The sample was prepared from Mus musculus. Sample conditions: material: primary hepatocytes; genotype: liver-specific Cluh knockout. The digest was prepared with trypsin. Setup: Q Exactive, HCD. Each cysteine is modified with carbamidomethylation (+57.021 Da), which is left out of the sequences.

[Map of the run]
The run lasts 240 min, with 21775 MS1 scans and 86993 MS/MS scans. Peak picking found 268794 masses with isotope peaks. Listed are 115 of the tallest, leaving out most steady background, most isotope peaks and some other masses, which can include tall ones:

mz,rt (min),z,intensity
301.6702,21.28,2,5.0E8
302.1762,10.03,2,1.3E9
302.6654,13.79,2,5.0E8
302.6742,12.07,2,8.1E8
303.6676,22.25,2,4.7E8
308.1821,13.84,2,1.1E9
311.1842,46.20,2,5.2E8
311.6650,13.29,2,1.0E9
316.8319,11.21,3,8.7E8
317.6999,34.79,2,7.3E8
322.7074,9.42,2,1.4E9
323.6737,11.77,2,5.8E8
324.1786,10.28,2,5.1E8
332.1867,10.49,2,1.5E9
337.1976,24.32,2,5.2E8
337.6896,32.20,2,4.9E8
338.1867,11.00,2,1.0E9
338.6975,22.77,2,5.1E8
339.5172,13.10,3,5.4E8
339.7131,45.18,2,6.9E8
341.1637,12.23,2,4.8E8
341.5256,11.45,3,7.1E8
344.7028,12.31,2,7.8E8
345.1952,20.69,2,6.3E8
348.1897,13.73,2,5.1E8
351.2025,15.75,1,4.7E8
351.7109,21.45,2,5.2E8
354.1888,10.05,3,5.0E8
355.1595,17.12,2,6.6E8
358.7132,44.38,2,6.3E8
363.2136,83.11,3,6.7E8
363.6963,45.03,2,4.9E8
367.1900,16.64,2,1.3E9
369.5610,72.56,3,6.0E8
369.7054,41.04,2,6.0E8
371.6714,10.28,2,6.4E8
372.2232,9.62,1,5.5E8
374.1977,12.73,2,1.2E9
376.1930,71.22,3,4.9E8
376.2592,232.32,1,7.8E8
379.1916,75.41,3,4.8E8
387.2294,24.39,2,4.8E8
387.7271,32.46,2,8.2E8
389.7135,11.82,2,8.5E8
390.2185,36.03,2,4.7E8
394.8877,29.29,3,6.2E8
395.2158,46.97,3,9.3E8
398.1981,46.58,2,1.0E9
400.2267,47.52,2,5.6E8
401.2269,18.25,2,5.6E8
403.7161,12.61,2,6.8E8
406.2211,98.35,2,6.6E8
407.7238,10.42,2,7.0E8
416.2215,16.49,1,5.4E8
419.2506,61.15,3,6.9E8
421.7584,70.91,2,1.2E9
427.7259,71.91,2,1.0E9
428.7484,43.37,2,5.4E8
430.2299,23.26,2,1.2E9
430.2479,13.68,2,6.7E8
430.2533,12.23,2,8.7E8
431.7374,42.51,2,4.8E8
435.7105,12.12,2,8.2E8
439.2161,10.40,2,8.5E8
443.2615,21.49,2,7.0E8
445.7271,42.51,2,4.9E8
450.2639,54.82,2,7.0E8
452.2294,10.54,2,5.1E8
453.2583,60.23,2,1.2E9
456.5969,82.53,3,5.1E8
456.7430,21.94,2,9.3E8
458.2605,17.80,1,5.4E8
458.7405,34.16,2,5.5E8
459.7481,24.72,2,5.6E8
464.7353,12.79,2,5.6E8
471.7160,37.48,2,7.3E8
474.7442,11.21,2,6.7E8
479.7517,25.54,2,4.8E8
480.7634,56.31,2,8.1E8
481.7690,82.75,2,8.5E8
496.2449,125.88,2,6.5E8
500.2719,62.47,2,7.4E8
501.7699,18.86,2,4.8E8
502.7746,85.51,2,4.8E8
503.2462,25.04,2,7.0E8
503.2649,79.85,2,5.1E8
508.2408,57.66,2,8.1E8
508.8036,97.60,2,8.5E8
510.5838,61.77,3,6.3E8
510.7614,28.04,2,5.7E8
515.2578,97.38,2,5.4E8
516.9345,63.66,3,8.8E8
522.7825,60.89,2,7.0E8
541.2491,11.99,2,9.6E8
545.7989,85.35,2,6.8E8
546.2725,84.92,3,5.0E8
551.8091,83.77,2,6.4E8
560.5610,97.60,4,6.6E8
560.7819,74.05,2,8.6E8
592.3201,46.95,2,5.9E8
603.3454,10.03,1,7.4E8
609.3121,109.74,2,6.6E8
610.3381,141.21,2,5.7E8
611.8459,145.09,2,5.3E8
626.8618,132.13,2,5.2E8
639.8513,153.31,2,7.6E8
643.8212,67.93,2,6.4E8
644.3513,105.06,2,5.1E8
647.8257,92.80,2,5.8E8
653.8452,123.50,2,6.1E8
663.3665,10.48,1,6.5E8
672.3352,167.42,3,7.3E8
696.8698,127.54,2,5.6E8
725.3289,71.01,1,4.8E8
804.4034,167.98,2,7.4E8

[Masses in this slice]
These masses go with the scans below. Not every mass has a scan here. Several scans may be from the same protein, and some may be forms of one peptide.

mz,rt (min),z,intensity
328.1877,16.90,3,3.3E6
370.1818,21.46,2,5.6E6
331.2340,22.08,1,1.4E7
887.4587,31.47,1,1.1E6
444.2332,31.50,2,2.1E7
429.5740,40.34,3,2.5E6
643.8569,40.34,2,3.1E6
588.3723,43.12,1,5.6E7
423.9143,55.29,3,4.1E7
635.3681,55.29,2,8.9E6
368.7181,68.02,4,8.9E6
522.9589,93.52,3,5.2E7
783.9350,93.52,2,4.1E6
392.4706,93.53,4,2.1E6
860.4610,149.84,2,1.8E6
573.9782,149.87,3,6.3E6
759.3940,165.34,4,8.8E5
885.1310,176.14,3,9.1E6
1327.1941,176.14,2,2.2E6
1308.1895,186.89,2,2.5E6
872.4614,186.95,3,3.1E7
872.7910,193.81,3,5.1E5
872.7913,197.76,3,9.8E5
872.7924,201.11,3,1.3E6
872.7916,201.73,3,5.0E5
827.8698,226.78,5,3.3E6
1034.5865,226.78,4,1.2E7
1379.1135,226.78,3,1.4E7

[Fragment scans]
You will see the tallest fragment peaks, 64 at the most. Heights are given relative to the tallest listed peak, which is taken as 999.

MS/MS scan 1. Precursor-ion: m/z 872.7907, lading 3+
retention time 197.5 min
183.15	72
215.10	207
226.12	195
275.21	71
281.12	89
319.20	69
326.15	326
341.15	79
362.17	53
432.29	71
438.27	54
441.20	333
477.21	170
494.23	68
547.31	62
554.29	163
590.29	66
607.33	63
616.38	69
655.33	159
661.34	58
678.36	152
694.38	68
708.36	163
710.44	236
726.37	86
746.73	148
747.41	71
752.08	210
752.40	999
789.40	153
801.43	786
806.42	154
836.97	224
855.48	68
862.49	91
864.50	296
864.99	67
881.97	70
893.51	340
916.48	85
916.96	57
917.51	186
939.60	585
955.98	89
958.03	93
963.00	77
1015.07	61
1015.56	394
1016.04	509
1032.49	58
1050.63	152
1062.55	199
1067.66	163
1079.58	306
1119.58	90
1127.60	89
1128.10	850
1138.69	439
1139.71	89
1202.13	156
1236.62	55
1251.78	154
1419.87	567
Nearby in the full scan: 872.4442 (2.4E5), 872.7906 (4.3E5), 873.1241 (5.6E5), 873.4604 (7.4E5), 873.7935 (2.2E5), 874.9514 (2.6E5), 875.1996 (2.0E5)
Best match: VDFPQDQ(deam)LATLTGRIQEAGTEVVK 85%
Source protein: Malate dehydrogenase, mitochondrial (Mdh2, P08249)
Identified fragments: 694.38: y13++, 836.97: y16++, 893.51: y17++, 958.03: y18++, 1015.56: y19++, 1079.58: y20++, 1128.10: y21++, 752.40: y21+++, 801.43: y22+++, 215.10: b2, 362.17: b3, 1119.58: y21-NH3++, 341.15: internal-PQD

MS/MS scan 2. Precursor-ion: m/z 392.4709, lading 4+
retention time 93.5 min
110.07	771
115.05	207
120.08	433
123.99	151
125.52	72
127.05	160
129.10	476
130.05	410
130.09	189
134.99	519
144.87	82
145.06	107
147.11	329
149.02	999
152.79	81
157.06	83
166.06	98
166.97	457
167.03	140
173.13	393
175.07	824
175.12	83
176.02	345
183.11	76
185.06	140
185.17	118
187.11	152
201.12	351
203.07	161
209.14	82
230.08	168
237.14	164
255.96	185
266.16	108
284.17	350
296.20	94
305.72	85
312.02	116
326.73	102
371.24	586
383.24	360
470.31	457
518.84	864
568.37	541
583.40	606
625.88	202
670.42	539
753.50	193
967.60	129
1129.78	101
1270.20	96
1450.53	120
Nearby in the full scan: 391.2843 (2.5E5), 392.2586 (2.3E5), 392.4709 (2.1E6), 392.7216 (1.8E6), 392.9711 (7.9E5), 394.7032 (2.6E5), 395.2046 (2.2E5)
Best match: DSGGDVTRIGLIVHK 99%
Source protein: 4-hydroxy-2-oxoglutarate aldolase, mitochondrial (Hoga1, Q9DCU9)
Identified fragments: 147.11: y1, 284.17: y2, 383.24: y3, 518.84: y9++, 568.37: y10++, 625.88: y11++, 203.07: b2, 129.10: y1-H2O, 130.09: y1-NH3, 266.16: y2-H2O, 185.06: b2-H2O, 175.07: a2, 230.08: internal-GGD, 371.24: internal-TRI, 470.31: internal-VTRI, 110.07: Imm-H

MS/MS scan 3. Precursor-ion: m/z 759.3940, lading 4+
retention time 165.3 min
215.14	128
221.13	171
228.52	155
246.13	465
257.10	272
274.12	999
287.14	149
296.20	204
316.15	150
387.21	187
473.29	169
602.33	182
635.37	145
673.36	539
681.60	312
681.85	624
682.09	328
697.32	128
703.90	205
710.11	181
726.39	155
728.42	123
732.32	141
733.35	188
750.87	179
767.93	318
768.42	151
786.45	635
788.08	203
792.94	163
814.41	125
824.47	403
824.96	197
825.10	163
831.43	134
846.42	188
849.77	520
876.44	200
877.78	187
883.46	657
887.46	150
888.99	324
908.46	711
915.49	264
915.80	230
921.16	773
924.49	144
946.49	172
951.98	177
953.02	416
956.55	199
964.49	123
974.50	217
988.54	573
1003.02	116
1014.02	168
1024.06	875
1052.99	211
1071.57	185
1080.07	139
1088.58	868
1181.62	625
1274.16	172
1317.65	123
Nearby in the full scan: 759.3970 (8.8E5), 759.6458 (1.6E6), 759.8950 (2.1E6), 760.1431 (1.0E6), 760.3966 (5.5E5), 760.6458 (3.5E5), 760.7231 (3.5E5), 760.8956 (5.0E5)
Best match: LCLTGQWEAAQELQHRLIEPNTAVTR 99%
Source protein: 4-hydroxy-2-oxoglutarate aldolase, mitochondrial (Hoga1, Q9DCU9)
Identified fragments: 887.46: y8, 635.37: y11++, 703.90: y12++, 767.93: y13++, 824.47: y14++, 888.99: y15++, 953.02: y16++, 988.54: y17++, 1024.06: y18++, 1088.58: y19++, 1181.62: y20++, 788.08: y20+++, 1274.16: y22++, 849.77: y22+++, 883.46: y23+++, 921.16: y24+++, 974.50: y25+++, 274.12: b2, 387.21: b3, 1080.07: y19-NH3++, 246.13: a2, 215.14: internal-LT, 287.14: internal-TGQ

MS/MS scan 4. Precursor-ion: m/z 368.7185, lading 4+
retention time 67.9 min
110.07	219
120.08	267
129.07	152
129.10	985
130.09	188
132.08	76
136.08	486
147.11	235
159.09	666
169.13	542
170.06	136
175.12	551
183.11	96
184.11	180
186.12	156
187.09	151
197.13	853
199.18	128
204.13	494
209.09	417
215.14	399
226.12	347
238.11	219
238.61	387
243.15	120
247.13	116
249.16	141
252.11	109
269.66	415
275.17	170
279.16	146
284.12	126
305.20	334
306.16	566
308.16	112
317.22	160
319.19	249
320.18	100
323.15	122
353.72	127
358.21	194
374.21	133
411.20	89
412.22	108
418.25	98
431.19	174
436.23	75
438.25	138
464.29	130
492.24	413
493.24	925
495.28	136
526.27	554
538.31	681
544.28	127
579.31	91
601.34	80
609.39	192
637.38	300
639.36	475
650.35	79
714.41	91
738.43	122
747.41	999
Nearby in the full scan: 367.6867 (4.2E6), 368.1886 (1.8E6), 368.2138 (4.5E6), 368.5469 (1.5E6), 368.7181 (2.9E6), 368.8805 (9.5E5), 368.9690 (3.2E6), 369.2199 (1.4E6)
Best match: PARVNVPVIGGHAGK 99%
Source protein: Malate dehydrogenase, mitochondrial (Mdh2, P08249)
Identified fragments: 147.11: y1, 204.13: y2, 275.17: y3, 526.27: y6, 639.36: y7, 320.18: y7++, 738.43: y8, 418.25: y9++, 279.16: y9+++, 538.31: b5, 269.66: b5++, 637.38: b6, 319.19: b6++, 129.10: y1-H2O, 130.09: y1-NH3, 186.12: y2-H2O, 609.39: a6, 252.11: internal-GGH, 323.15: internal-GGHA, 110.07: Imm-H

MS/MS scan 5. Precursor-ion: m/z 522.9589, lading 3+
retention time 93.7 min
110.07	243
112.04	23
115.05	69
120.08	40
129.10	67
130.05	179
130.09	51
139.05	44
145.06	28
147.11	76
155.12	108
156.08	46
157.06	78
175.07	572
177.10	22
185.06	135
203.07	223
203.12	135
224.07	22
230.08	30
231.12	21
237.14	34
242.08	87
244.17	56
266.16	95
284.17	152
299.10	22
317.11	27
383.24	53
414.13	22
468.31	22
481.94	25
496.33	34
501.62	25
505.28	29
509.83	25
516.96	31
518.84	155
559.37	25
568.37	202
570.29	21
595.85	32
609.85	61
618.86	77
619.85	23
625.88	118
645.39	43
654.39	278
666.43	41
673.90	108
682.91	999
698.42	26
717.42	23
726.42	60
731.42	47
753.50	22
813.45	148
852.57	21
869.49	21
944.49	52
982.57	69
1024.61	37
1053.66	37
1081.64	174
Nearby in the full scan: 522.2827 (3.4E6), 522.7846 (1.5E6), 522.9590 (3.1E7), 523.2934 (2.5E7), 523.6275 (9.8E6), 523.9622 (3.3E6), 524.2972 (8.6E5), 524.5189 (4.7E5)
Same neutral mass as scan 2, at another charge and at about the same time. Shared peaks include that scan's b2, y1, y2, y3, y9++, y10++ and y11++.
Best match: DSGGDVTRIGLIVHK 99%
Source protein: 4-hydroxy-2-oxoglutarate aldolase, mitochondrial (Hoga1, Q9DCU9)
Identified fragments: 147.11: y1, 284.17: y2, 383.24: y3, 496.33: y4, 666.43: y6, 468.31: y8++, 518.84: y9++, 568.37: y10++, 625.88: y11++, 654.39: y12++, 682.91: y13++, 726.42: y14++, 203.07: b2, 317.11: b4, 129.10: y1-H2O, 130.09: y1-NH3, 266.16: y2-H2O, 509.83: y9-H2O++, 559.37: y10-H2O++, 645.39: y12-H2O++, 673.90: y13-H2O++, 717.42: y14-H2O++, 185.06: b2-H2O, 242.08: b3-H2O, 299.10: b4-H2O, 414.13: b5-H2O, 175.07: a2, 516.96: precursor-H2O+++, 115.05: internal-GG, 145.06: internal-SG, 230.08: internal-GGD, 237.14: internal-VH, 110.07: Imm-H

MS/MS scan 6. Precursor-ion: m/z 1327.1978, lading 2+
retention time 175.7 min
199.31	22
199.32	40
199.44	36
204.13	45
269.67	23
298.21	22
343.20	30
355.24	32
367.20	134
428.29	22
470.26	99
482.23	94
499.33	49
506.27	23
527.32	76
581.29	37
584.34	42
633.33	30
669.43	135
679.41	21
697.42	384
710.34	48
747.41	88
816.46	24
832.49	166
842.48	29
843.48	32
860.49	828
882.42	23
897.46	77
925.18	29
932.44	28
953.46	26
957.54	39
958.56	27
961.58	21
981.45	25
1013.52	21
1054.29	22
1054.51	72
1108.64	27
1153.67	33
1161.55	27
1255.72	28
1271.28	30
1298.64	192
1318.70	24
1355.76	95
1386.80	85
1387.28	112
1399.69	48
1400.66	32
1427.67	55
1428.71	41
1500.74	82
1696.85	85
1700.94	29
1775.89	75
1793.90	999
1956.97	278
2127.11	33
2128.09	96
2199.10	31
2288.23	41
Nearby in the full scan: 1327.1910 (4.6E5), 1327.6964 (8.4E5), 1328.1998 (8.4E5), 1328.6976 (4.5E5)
Best match: KVDIAGIYPPVTTPFTATAEVDYGK 99%
Source protein: 4-hydroxy-2-oxoglutarate aldolase, mitochondrial (Hoga1, Q9DCU9)
Identified fragments: 204.13: y2, 367.20: y3, 482.23: y4, 581.29: y5, 710.34: y6, 882.42: y8, 953.46: y9, 1054.51: y10, 1298.64: y12, 1399.69: y13, 1500.74: y14, 1696.85: y16, 1793.90: y17, 897.46: y17++, 1956.97: y18, 343.20: b3, 527.32: b5, 584.34: b6, 697.42: b7, 860.49: b8, 957.54: b9, 1153.67: b11, 1355.76: b13, 1700.94: b16, 1775.89: y17-H2O, 679.41: b7-H2O, 842.48: b8-H2O, 843.48: b8-NH3, 499.33: a5, 669.43: a7, 1318.70: precursor-NH3++, 355.24: internal-IAGI

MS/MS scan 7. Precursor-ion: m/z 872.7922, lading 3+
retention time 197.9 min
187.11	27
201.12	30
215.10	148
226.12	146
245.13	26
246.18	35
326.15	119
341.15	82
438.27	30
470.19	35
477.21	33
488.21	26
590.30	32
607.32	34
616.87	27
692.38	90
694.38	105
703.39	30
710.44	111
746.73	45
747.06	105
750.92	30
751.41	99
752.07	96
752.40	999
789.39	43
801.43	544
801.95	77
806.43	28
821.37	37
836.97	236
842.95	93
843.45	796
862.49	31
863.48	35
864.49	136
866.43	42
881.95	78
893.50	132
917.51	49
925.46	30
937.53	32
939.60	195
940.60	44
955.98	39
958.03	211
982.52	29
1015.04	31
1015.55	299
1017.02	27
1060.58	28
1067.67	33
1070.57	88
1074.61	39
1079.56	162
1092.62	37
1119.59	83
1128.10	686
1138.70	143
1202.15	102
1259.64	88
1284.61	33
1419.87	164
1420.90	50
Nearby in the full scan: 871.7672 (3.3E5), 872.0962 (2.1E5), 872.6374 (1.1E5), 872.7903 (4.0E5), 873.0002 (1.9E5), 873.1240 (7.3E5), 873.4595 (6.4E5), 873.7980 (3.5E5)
The same precursor as scan 1 and at about the same time. The peaks in common include scan 1's y13++, y16++, y17++, y18++, y19++, y20++, y21++ and y21+++.
Best match: VDFPQDQ(deam)LATLTGRIQEAGTEVVK 95%
Source protein: Malate dehydrogenase, mitochondrial (Mdh2, P08249)
Identified fragments: 246.18: y2, 703.39: y7, 694.38: y13++, 750.92: y14++, 801.43: y15++, 836.97: y16++, 893.50: y17++, 958.03: y18++, 1015.55: y19++, 1079.56: y20++, 1128.10: y21++, 752.40: y21+++, 215.10: b2, 1070.57: y20-H2O++, 1119.59: y21-NH3++, 187.11: a2, 341.15: internal-PQD, 488.21: internal-DFPQ

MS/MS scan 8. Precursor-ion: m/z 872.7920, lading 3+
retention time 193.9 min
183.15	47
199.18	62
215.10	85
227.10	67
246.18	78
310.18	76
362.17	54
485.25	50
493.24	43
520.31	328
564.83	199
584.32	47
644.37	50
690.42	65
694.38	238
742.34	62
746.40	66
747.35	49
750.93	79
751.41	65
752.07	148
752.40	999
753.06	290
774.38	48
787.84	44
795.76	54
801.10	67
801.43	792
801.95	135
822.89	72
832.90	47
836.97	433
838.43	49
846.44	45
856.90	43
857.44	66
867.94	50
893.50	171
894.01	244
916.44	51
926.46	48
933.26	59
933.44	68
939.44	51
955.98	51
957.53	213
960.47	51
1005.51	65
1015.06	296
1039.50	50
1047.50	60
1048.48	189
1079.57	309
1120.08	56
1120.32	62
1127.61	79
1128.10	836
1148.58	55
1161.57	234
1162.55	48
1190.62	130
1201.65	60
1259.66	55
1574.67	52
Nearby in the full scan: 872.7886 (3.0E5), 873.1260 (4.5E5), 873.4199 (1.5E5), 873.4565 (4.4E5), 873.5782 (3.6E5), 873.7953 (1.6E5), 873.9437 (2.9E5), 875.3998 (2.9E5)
Same precursor as scan 7, but 4 min earlier. A modification may sit on another residue here, which would move the fragments between the two sites. Recurring here: that scan's y13++, y14++, y15++, y16++, y17++, y20++, y21++ and y21+++.
Best match: VDFPQ(deam)DQLATLTGRIQEAGTEVVK 85%
Source protein: Malate dehydrogenase, mitochondrial (Mdh2, P08249)
Identified fragments: 246.18: y2, 694.38: y13++, 750.93: y14++, 801.43: y15++, 836.97: y16++, 893.50: y17++, 957.53: y18++, 1015.06: y19++, 1079.57: y20++, 1128.10: y21++, 752.40: y21+++, 1201.65: y22++, 215.10: b2, 362.17: b3, 227.10: internal-PQ(deam), 894.01: y17++ isotope

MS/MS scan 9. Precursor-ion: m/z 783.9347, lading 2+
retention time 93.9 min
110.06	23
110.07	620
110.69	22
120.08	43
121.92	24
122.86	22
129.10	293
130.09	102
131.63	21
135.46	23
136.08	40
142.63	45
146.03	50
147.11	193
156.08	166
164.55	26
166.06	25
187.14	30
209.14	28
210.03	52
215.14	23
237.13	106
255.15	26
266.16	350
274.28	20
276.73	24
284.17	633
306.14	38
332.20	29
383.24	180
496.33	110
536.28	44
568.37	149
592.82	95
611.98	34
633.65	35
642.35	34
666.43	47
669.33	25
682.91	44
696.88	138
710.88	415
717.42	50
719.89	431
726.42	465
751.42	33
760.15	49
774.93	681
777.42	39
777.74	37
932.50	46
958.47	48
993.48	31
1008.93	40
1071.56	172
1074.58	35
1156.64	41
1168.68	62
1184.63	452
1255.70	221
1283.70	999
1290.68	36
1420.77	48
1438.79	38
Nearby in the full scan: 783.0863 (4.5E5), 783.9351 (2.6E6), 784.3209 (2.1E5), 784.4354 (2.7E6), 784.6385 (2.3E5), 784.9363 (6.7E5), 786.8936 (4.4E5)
The same neutral mass as scan 5, in a different charge state and at about the same time. Shared peaks include scan 5's y1, y2, y3, y4, y6, y10++, y13++ and y14++.
Best match: DSGGDVTRIGLIVHK 99%
Source protein: 4-hydroxy-2-oxoglutarate aldolase, mitochondrial (Hoga1, Q9DCU9)
Identified fragments: 147.11: y1, 284.17: y2, 383.24: y3, 496.33: y4, 666.43: y6, 568.37: y10++, 682.91: y13++, 726.42: y14++, 958.47: b10, 1071.56: b11, 536.28: b11++, 1184.63: b12, 592.82: b12++, 1283.70: b13, 642.35: b13++, 1420.77: b14, 710.88: b14++, 129.10: y1-H2O, 130.09: y1-NH3, 266.16: y2-H2O, 717.42: y14-H2O++, 1255.70: a13, 774.93: precursor-H2O++, 209.14: internal-VH-CO, 237.13: internal-VH, 110.07: Imm-H

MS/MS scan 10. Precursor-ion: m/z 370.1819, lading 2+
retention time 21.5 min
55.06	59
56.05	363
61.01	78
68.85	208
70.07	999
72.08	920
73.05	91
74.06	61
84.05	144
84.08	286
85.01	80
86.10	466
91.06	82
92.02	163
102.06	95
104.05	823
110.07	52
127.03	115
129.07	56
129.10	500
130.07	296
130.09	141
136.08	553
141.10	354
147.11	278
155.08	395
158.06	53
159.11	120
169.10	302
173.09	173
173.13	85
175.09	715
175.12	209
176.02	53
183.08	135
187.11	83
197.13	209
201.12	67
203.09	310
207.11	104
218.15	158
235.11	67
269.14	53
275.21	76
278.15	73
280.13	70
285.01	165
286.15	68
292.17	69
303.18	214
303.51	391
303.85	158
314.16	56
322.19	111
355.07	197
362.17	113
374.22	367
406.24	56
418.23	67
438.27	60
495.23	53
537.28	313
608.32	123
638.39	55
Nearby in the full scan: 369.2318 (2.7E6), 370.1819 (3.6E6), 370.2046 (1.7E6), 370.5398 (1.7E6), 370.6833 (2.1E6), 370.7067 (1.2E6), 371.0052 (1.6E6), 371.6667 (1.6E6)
Best match: MAYAGAR 98%
Source protein: Malate dehydrogenase, mitochondrial (Mdh2, P08249)
Identified fragments: 175.12: y1, 303.18: y3, 374.22: y4, 537.28: y5, 269.14: y5++, 608.32: y6, 203.09: b2, 286.15: y3-NH3, 175.09: a2, 104.05: Imm-M, 136.08: Imm-Y

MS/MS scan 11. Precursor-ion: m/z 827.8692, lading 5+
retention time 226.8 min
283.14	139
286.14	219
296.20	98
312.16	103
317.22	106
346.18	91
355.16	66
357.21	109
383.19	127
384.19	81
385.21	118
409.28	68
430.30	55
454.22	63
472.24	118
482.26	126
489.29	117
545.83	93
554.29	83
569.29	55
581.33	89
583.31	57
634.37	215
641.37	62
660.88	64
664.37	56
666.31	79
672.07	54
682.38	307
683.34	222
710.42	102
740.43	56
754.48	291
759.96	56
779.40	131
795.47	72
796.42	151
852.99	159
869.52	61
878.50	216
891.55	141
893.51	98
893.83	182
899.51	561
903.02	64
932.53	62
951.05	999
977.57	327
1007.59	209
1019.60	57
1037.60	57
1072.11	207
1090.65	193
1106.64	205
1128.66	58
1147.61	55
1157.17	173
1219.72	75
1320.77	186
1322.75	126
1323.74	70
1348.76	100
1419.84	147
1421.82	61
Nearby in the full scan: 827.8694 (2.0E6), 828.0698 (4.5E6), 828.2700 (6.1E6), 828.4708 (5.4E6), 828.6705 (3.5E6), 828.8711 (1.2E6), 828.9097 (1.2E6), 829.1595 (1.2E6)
Best match: VADVSPIPVVLYSVPANTGLELPVDAVVTLSQHPNIIGLK 99%
Source protein: 4-hydroxy-2-oxoglutarate aldolase, mitochondrial (Hoga1, Q9DCU9)
Identified fragments: 317.22: y3, 430.30: y4, 754.48: y7, 891.55: y8, 1019.60: y9, 1106.64: y10, 1219.72: y11, 1320.77: y12, 660.88: y12++, 1419.84: y13, 710.42: y13++, 759.96: y14++, 795.47: y15++, 852.99: y16++, 951.05: y18++, 634.37: y18+++, 1007.59: y19++, 672.07: y19+++, 1072.11: y20++, 1128.66: y21++, 1157.17: y22++, 1348.76: y26++, 899.51: y26+++, 932.53: y27+++, 286.14: b3, 385.21: b4, 472.24: b5, 569.29: b6, 682.38: b7, 878.50: b9, 977.57: b10, 1090.65: b11, 664.37: b7-H2O, 1322.75: b13-H2O, 1421.82: b14-H2O, 357.21: a4, 283.14: internal-PAN, 296.20: internal-PVV, 312.16: internal-PVD, 383.19: internal-PVDA, 384.19: internal-PANT, 409.28: internal-IPVV, 482.26: internal-PVDAV, 554.29: internal-PANTGL, 581.33: internal-PVDAVV

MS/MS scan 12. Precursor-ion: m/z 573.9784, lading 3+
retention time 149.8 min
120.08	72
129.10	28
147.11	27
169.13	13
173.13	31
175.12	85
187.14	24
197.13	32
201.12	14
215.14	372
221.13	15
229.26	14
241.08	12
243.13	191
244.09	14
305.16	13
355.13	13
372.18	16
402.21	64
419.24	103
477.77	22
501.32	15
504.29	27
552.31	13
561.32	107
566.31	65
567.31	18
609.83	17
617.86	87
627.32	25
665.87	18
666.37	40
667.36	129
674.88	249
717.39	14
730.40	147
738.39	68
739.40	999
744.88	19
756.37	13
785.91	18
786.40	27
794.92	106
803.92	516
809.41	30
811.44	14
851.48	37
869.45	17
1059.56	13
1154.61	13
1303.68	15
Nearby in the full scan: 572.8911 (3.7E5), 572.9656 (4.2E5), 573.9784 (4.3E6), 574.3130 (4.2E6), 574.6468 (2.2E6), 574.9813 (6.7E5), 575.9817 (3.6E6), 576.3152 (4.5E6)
Best match: LEENLNRLATFPFR 99%
Source protein: 4-hydroxy-2-oxoglutarate aldolase, mitochondrial (Hoga1, Q9DCU9)
Identified fragments: 175.12: y1, 419.24: y3, 566.31: y4, 667.36: y5, 738.39: y6, 851.48: y7, 504.29: y8++, 561.32: y9++, 617.86: y10++, 674.88: y11++, 739.40: y12++, 803.92: y13++, 243.13: b2, 372.18: b3, 869.45: b7, 1154.61: b10, 305.16: y2-NH3, 402.21: y3-NH3, 552.31: y9-H2O++, 665.87: y11-H2O++, 666.37: y11-NH3++, 730.40: y12-H2O++, 794.92: y13-H2O++, 215.14: a2, 244.09: internal-EN, 120.08: Imm-F

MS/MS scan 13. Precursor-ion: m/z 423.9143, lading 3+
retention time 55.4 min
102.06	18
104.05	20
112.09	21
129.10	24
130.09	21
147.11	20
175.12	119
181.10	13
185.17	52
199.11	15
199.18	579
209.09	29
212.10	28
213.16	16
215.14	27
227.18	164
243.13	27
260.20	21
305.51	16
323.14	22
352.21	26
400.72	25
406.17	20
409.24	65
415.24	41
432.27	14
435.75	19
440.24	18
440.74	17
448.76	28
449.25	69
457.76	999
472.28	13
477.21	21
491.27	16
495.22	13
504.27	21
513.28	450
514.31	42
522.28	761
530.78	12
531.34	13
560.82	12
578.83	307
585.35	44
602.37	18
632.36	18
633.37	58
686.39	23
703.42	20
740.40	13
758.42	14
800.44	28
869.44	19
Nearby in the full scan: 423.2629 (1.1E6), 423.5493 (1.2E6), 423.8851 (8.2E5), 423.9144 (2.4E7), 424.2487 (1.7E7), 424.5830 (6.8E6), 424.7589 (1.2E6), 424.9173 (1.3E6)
Best match: LIEPNTAVTRR 99%
Source protein: 4-hydroxy-2-oxoglutarate aldolase, mitochondrial (Hoga1, Q9DCU9)
Identified fragments: 175.12: y1, 432.27: y3, 531.34: y4, 602.37: y5, 703.42: y6, 352.21: y6++, 409.24: y7++, 457.76: y8++, 305.51: y8+++, 522.28: y9++, 578.83: y10++, 227.18: b2, 415.24: y3-NH3, 514.31: y4-NH3, 585.35: y5-NH3, 686.39: y6-NH3, 800.44: y7-NH3, 400.72: y7-NH3++, 448.76: y8-H2O++, 449.25: y8-NH3++, 513.28: y9-H2O++, 199.18: a2, 212.10: internal-PN, 215.14: internal-IE-CO, 243.13: internal-IE, 102.06: Imm-E, 112.09: Imm-R-NH3

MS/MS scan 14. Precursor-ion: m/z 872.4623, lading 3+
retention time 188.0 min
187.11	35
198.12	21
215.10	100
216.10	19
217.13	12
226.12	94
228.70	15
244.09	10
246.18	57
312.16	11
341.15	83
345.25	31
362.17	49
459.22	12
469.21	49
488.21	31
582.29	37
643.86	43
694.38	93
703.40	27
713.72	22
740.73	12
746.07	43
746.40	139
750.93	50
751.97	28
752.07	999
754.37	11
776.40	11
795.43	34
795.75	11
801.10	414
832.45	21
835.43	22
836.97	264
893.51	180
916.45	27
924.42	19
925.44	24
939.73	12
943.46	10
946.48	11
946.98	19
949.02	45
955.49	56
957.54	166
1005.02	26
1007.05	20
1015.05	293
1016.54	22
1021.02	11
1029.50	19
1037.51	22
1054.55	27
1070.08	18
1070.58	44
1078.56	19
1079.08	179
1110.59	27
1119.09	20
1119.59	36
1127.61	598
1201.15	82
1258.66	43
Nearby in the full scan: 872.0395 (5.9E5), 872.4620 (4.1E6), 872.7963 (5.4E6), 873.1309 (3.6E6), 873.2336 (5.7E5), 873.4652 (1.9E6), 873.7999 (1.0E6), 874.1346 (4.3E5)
Against scan 1, this peptide measures about 0.99 Da lighter. Shared peaks include scan 1's b2, b3, y13++, y16++ and y17++. Moved by the same mass, divided by the ion's charge: that scan's y18++ to 957.54, y19++ to 1015.05, y20++ to 1079.08, y21++ to 1127.61, y21+++ to 752.07.
Best match: VDFPQDQLATLTGRIQEAGTEVVK 99%
Source protein: Malate dehydrogenase, mitochondrial (Mdh2, P08249)
Identified fragments: 246.18: y2, 345.25: y3, 703.40: y7, 832.45: y8, 643.86: y12++, 694.38: y13++, 750.93: y14++, 836.97: y16++, 893.51: y17++, 957.54: y18++, 1015.05: y19++, 1079.08: y20++, 1127.61: y21++, 752.07: y21+++, 1201.15: y22++, 801.10: y22+++, 1258.66: y23++, 215.10: b2, 362.17: b3, 459.22: b4, 943.46: b8, 1021.02: b19++, 949.02: y18-NH3++, 1070.08: y20-H2O++, 1070.58: y20-NH3++, 1119.09: y21-NH3++, 925.44: b8-H2O, 187.11: a2, 198.12: internal-PQ-CO, 216.10: internal-QD-CO, 226.12: internal-PQ, 244.09: internal-QD, 341.15: internal-PQD, 469.21: internal-PQDQ, 488.21: internal-DFPQ, 1119.59: y21-NH3++ isotope

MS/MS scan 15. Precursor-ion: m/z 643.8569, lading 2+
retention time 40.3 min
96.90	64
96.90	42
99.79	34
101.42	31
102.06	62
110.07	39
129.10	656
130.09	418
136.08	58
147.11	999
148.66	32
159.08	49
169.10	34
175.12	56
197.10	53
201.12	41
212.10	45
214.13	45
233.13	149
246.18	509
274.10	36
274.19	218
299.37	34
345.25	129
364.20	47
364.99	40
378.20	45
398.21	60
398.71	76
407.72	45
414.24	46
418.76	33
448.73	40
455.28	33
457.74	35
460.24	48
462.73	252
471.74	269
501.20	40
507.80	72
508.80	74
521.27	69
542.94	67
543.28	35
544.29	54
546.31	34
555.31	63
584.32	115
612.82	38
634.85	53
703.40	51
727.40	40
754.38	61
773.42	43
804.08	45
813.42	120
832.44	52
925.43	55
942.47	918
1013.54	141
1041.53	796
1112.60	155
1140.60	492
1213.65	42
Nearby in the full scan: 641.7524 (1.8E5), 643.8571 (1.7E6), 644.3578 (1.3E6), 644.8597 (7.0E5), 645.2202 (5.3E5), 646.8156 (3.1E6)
Relative to scan 14, this peptide measures about 1328.67 Da lighter. Recurring here: scan 14's y2, y3, y7 and y8.
Best match: GRIQEAGTEVVK 99%
Source protein: Malate dehydrogenase, mitochondrial (Mdh2, P08249)
Identified fragments: 147.11: y1, 246.18: y2, 345.25: y3, 703.40: y7, 832.44: y8, 214.13: b2, 455.28: b4, 584.32: b5, 813.42: b8, 942.47: b9, 471.74: b9++, 1041.53: b10, 521.27: b10++, 1140.60: b11, 129.10: y1-H2O, 130.09: y1-NH3, 407.72: y8-H2O++, 197.10: b2-NH3, 398.21: b8-H2O++, 925.43: b9-NH3, 462.73: b9-H2O++, 1013.54: a10, 634.85: precursor-H2O++, 159.08: internal-GT, 102.06: Imm-E

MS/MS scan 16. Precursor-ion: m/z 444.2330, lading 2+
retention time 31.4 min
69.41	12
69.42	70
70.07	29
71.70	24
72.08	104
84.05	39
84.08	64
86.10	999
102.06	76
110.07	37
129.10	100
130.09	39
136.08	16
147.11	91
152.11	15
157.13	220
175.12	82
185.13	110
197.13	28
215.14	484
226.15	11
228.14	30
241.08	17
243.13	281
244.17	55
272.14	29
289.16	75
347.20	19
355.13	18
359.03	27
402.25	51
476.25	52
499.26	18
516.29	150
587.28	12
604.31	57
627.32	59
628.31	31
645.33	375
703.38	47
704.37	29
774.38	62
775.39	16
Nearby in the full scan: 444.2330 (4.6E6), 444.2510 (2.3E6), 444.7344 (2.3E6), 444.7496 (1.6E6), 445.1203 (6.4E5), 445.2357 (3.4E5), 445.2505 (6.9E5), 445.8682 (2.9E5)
Best match: LEENLNR 99%
Source protein: 4-hydroxy-2-oxoglutarate aldolase, mitochondrial (Hoga1, Q9DCU9) (or a close relative)
Identified fragments: 175.12: y1, 289.16: y2, 402.25: y3, 516.29: y4, 645.33: y5, 774.38: y6, 243.13: b2, 272.14: y2-NH3, 499.26: y4-NH3, 627.32: y5-H2O, 628.31: y5-NH3, 215.14: a2, 228.14: internal-NL, 84.05: Imm-E-H2O, 86.10: Imm-L/I, 102.06: Imm-E
Further peaks fit a co-eluting peptide: AIVQEATR/2 at m/z 444.25, with 185.13: b2, 347.20: y3, 476.25: y4, 604.31: y5, 703.38: y6

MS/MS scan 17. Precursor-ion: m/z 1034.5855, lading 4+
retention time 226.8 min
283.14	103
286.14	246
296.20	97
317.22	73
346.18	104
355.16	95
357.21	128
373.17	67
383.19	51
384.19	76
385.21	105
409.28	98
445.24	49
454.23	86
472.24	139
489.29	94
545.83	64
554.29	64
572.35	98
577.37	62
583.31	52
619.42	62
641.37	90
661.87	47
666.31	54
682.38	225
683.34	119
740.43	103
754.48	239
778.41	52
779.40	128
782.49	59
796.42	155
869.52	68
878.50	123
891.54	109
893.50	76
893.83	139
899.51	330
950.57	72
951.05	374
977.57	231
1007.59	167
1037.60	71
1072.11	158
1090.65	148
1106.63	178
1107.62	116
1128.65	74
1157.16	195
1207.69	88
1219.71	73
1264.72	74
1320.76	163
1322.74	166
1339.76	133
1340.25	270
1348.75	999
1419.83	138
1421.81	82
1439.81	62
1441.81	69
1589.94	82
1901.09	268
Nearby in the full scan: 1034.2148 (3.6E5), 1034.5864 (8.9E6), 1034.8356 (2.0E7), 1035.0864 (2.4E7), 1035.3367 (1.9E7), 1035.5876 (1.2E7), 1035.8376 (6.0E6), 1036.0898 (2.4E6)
The same neutral mass as scan 11, in a different charge state and at about the same time. Recurring here: scan 11's y13, y18++, y19++, y20++, y21++, y22++, y26++ and y26+++.
Best match: VADVSPIPVVLYSVPANTGLELPVDAVVTLSQHPNIIGLK 99%
Source protein: 4-hydroxy-2-oxoglutarate aldolase, mitochondrial (Hoga1, Q9DCU9)
Identified fragments: 317.22: y3, 754.48: y7, 891.54: y8, 1106.63: y10, 1219.71: y11, 1320.76: y12, 1419.83: y13, 1589.94: y15, 1901.09: y18, 951.05: y18++, 1007.59: y19++, 1072.11: y20++, 1128.65: y21++, 1157.16: y22++, 1207.69: y23++, 1264.72: y24++, 1348.75: y26++, 899.51: y26+++, 1441.81: y28++, 286.14: b3, 385.21: b4, 472.24: b5, 682.38: b7, 878.50: b9, 977.57: b10, 1090.65: b11, 1439.81: b14, 1339.76: y26-H2O++, 1340.25: y26-NH3++, 454.23: b5-H2O, 1322.74: b13-H2O, 1421.81: b14-H2O, 357.21: a4, 283.14: internal-PAN, 296.20: internal-PVV, 373.17: internal-ADVS, 383.19: internal-PVDA, 384.19: internal-PANT, 409.28: internal-IPVV, 554.29: internal-PANTGL, 572.35: internal-PVVLY, 619.42: internal-PIPVVL

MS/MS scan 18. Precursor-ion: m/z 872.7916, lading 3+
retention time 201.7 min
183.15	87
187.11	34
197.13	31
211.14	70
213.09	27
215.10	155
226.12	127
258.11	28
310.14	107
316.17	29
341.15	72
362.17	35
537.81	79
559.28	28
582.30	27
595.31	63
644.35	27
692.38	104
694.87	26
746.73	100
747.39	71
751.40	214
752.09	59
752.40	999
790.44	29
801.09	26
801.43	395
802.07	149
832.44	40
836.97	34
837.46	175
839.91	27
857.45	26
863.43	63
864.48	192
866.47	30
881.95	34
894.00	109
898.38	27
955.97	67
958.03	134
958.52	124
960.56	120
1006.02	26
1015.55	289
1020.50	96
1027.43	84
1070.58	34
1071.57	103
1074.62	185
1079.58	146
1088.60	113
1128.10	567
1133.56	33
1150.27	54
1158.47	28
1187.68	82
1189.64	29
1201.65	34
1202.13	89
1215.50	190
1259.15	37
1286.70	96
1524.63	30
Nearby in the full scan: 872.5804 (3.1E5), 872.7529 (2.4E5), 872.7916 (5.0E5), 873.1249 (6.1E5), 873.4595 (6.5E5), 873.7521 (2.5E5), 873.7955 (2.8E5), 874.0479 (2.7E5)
The same precursor as scan 8, but 8 min later. A modification may sit on another residue here, which would move the fragments between the two sites. Recurring here: scan 8's b2, b3, y20++, y21++, y21+++ and y22++.
Best match: VDFPQDQLATLTGRIQ(deam)EAGTEVVK 90%
Source protein: Malate dehydrogenase, mitochondrial (Mdh2, P08249)
Identified fragments: 832.44: y8, 644.35: y12++, 694.87: y13++, 751.40: y14++, 837.46: y16++, 894.00: y17++, 958.03: y18++, 1015.55: y19++, 1079.58: y20++, 1128.10: y21++, 752.40: y21+++, 1201.65: y22++, 801.43: y22+++, 1259.15: y23++, 215.10: b2, 362.17: b3, 1070.58: y20-H2O++, 187.11: a2, 258.11: internal-EAG, 341.15: internal-PQD

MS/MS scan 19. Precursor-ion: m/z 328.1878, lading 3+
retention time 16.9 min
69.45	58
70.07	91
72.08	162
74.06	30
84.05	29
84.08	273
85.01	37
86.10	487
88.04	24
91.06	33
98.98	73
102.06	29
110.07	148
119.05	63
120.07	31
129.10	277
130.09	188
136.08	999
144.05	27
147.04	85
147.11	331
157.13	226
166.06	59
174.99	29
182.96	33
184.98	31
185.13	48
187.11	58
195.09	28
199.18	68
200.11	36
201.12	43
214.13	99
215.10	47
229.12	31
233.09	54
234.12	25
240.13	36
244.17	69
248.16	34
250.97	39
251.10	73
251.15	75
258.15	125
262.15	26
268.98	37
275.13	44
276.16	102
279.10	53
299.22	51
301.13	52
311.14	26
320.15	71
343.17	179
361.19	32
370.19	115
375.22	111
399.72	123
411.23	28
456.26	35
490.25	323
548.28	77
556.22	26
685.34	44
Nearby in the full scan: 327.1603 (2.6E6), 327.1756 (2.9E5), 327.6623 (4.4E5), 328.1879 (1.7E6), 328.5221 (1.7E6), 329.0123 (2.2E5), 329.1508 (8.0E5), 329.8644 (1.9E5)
Best match: ALIHHYTK 99%
Source protein: 4-hydroxy-2-oxoglutarate aldolase, mitochondrial (Hoga1, Q9DCU9)
Identified fragments: 147.11: y1, 74.06: y1++, 248.16: y2, 411.23: y3, 548.28: y4, 685.34: y5, 343.17: y5++, 229.12: y5+++, 399.72: y6++, 456.26: y7++, 185.13: b2, 129.10: y1-H2O, 130.09: y1-NH3, 157.13: a2, 251.15: internal-IH, 275.13: internal-HH, 301.13: internal-HY, 84.08: Imm-K-NH3, 86.10: Imm-L/I, 110.07: Imm-H, 136.08: Imm-Y

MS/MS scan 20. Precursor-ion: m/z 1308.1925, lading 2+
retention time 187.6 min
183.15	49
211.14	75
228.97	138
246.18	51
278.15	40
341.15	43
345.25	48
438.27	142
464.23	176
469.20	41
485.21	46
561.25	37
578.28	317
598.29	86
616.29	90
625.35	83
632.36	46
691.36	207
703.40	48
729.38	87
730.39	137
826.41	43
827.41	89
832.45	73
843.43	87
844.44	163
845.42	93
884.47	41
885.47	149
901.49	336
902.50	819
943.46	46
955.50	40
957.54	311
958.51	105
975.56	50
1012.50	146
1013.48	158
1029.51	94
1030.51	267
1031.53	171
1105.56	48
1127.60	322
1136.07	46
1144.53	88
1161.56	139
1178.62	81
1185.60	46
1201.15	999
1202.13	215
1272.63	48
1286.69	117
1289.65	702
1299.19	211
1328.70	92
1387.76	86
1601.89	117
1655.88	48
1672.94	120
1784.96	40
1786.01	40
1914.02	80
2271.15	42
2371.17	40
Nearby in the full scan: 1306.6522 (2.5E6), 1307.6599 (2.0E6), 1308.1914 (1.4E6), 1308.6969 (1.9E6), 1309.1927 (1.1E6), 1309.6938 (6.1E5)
The same neutral mass as scan 14, at another charge and at about the same time. The peaks in common include scan 14's b8, y2, y3, y7, y8, y18++, y21++ and y22++.
Best match: VDFPQDQLATLTGRIQEAGTEVVK 99%
Source protein: Malate dehydrogenase, mitochondrial (Mdh2, P08249)
Identified fragments: 246.18: y2, 345.25: y3, 632.36: y6, 703.40: y7, 832.45: y8, 1387.76: y13, 1601.89: y15, 1672.94: y16, 1786.01: y17, 957.54: y18++, 1127.60: y21++, 1201.15: y22++, 943.46: b8, 1655.88: b15, 2271.15: b21, 1136.07: b21++, 1185.60: b22++, 1012.50: b19-NH3++, 1299.19: precursor-H2O++, 341.15: internal-PQD, 469.20: internal-PQDQ

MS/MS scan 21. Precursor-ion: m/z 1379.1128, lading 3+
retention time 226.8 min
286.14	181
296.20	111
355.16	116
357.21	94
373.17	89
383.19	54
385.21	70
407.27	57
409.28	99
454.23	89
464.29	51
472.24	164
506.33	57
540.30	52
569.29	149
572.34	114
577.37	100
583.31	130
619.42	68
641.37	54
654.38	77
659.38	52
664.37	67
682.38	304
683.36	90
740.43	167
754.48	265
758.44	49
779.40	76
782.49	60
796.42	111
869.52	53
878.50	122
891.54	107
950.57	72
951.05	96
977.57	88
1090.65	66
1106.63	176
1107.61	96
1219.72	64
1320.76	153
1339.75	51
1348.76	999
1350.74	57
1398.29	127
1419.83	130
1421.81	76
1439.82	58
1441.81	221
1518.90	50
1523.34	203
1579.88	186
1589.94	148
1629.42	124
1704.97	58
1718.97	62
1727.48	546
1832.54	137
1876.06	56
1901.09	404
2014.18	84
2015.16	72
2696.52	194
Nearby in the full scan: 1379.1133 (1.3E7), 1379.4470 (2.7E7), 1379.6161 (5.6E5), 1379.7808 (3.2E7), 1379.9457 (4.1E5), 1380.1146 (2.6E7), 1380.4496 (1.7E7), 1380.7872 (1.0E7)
The same neutral mass as scan 17, in a different charge state and at about the same time. Shared peaks include that scan's y11, y12, y13, y15, y18, y18++, y26++ and y28++.
Best match: VADVSPIPVVLYSVPANTGLELPVDAVVTLSQHPNIIGLK 99%
Source protein: 4-hydroxy-2-oxoglutarate aldolase, mitochondrial (Hoga1, Q9DCU9)
Identified fragments: 754.48: y7, 891.54: y8, 1106.63: y10, 1219.72: y11, 1320.76: y12, 1419.83: y13, 1518.90: y14, 1589.94: y15, 1704.97: y16, 1901.09: y18, 951.05: y18++, 2014.18: y19, 2696.52: y26, 1348.76: y26++, 1398.29: y27++, 1441.81: y28++, 1523.34: y29++, 1579.88: y30++, 1629.42: y31++, 1727.48: y33++, 1832.54: y35++, 1876.06: y36++, 286.14: b3, 385.21: b4, 472.24: b5, 569.29: b6, 682.38: b7, 878.50: b9, 977.57: b10, 1090.65: b11, 1439.82: b14, 1339.75: y26-H2O++, 1718.97: y33-NH3++, 454.23: b5-H2O, 664.37: b7-H2O, 1421.81: b14-H2O, 357.21: a4, 654.38: a7, 296.20: internal-PVV, 373.17: internal-ADVS, 383.19: internal-PVDA, 407.27: internal-PIPV, 409.28: internal-IPVV, 506.33: internal-PIPVV, 572.34: internal-PVVLY, 619.42: internal-PIPVVL, 659.38: internal-PVVLYS

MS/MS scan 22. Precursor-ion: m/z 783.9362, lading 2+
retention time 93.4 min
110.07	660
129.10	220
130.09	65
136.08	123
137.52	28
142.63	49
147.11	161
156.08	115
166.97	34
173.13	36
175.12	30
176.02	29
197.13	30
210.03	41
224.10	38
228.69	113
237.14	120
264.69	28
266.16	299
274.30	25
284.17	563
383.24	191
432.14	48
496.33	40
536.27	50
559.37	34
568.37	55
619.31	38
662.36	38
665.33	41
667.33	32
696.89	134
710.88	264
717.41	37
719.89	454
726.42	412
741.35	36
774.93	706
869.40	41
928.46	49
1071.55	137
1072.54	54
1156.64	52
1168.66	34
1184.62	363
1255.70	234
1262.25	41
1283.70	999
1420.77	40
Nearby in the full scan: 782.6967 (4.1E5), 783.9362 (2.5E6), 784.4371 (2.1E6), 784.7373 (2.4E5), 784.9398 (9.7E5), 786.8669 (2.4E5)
Same neutral mass as scan 5, at another charge and at about the same time. Recurring here: scan 5's y1, y2, y3, y4, y10++ and y14++.
Best match: DSGGDVTRIGLIVHK 90%
Source protein: 4-hydroxy-2-oxoglutarate aldolase, mitochondrial (Hoga1, Q9DCU9)
Identified fragments: 147.11: y1, 284.17: y2, 383.24: y3, 496.33: y4, 568.37: y10++, 726.42: y14++, 432.14: b5, 1071.55: b11, 536.27: b11++, 1184.62: b12, 1283.70: b13, 1420.77: b14, 710.88: b14++, 129.10: y1-H2O, 130.09: y1-NH3, 266.16: y2-H2O, 559.37: y10-H2O++, 717.41: y14-H2O++, 1156.64: a12, 1255.70: a13, 774.93: precursor-H2O++, 237.14: internal-VH, 110.07: Imm-H

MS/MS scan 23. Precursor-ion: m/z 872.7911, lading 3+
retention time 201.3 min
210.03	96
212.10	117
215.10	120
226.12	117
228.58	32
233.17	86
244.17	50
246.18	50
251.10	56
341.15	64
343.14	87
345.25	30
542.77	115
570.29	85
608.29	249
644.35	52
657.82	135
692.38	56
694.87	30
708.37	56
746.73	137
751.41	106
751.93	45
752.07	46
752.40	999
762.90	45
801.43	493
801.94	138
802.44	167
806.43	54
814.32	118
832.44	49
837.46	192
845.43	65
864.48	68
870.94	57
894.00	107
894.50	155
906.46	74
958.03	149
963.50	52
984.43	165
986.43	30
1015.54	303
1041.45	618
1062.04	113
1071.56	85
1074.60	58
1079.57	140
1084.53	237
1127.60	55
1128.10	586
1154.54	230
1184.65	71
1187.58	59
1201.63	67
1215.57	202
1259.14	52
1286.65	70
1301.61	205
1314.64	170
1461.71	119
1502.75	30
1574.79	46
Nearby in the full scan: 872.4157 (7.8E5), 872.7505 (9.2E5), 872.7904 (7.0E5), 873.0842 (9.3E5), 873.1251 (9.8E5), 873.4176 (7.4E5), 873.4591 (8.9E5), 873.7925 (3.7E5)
The same precursor as scan 1, but 4 min later. A modification may sit on another residue here, which would move the fragments between the two sites. Recurring here: scan 1's b2, y18++, y19++, y20++, y21++, y21+++ and y22+++.
Best match: VDFPQDQLATLTGRIQ(deam)EAGTEVVK 95%
Source protein: Malate dehydrogenase, mitochondrial (Mdh2, P08249)
Identified fragments: 246.18: y2, 345.25: y3, 832.44: y8, 644.35: y12++, 694.87: y13++, 751.41: y14++, 801.94: y15++, 837.46: y16++, 894.00: y17++, 958.03: y18++, 1015.54: y19++, 1079.57: y20++, 1128.10: y21++, 752.40: y21+++, 1201.63: y22++, 801.43: y22+++, 1259.14: y23++, 215.10: b2, 762.90: b14-H2O++, 341.15: internal-PQD, 802.44: y15++ isotope, 894.50: y17++ isotope

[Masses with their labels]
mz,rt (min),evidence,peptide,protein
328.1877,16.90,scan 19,ALIHHYTK,Hoga1
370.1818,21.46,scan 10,MAYAGAR,Mdh2
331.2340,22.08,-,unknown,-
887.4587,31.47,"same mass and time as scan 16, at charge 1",LEENLNR,Hoga1 (or a close relative)
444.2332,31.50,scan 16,LEENLNR,Hoga1 (or a close relative)
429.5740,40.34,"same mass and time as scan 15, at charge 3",GRIQEAGTEVVK,Mdh2
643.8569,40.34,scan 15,GRIQEAGTEVVK,Mdh2
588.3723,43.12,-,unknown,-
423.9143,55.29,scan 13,LIEPNTAVTRR,Hoga1
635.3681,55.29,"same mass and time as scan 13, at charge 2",LIEPNTAVTRR,Hoga1
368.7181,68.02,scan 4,PARVNVPVIGGHAGK,Mdh2
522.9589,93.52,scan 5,DSGGDVTRIGLIVHK,Hoga1
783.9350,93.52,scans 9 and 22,DSGGDVTRIGLIVHK,Hoga1
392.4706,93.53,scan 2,DSGGDVTRIGLIVHK,Hoga1
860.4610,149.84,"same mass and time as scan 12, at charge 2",LEENLNRLATFPFR,Hoga1
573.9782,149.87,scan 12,LEENLNRLATFPFR,Hoga1
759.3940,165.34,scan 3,LCLTGQWEAAQELQHRLIEPNTAVTR,Hoga1
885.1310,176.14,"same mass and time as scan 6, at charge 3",KVDIAGIYPPVTTPFTATAEVDYGK,Hoga1
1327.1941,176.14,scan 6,KVDIAGIYPPVTTPFTATAEVDYGK,Hoga1
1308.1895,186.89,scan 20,VDFPQDQLATLTGRIQEAGTEVVK,Mdh2
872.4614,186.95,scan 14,VDFPQDQLATLTGRIQEAGTEVVK,Mdh2
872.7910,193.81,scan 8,VDFPQ(deam)DQLATLTGRIQEAGTEVVK,Mdh2
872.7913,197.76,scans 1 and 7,VDFPQDQ(deam)LATLTGRIQEAGTEVVK,Mdh2
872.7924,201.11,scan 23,VDFPQDQLATLTGRIQ(deam)EAGTEVVK,Mdh2
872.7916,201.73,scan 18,VDFPQDQLATLTGRIQ(deam)EAGTEVVK,Mdh2
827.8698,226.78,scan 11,VADVSPIPVVLYSVPANTGLELPVDAVVTLSQHPNIIGLK,Hoga1
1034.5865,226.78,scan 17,VADVSPIPVVLYSVPANTGLELPVDAVVTLSQHPNIIGLK,Hoga1
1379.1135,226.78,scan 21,VADVSPIPVVLYSVPANTGLELPVDAVVTLSQHPNIIGLK,Hoga1

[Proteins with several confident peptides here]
- Scans 1, 4, 7, 8, 10, 14, 15, 18, 20 and 23: 4 peptides of Malate dehydrogenase, mitochondrial (Mdh2, P08249). These scans cover residues 189-203, 216-239 and 251-257 of its 338 residues.
- Scans 2, 3, 5, 6, 9, 11, 12, 13, 16, 17, 19, 21 and 22: 8 peptides of 4-hydroxy-2-oxoglutarate aldolase, mitochondrial (Hoga1, Q9DCU9). These scans cover residues 26-64, 143-205 and 250-276 of its 321 residues. 1 of the peptides could also come from a close relative.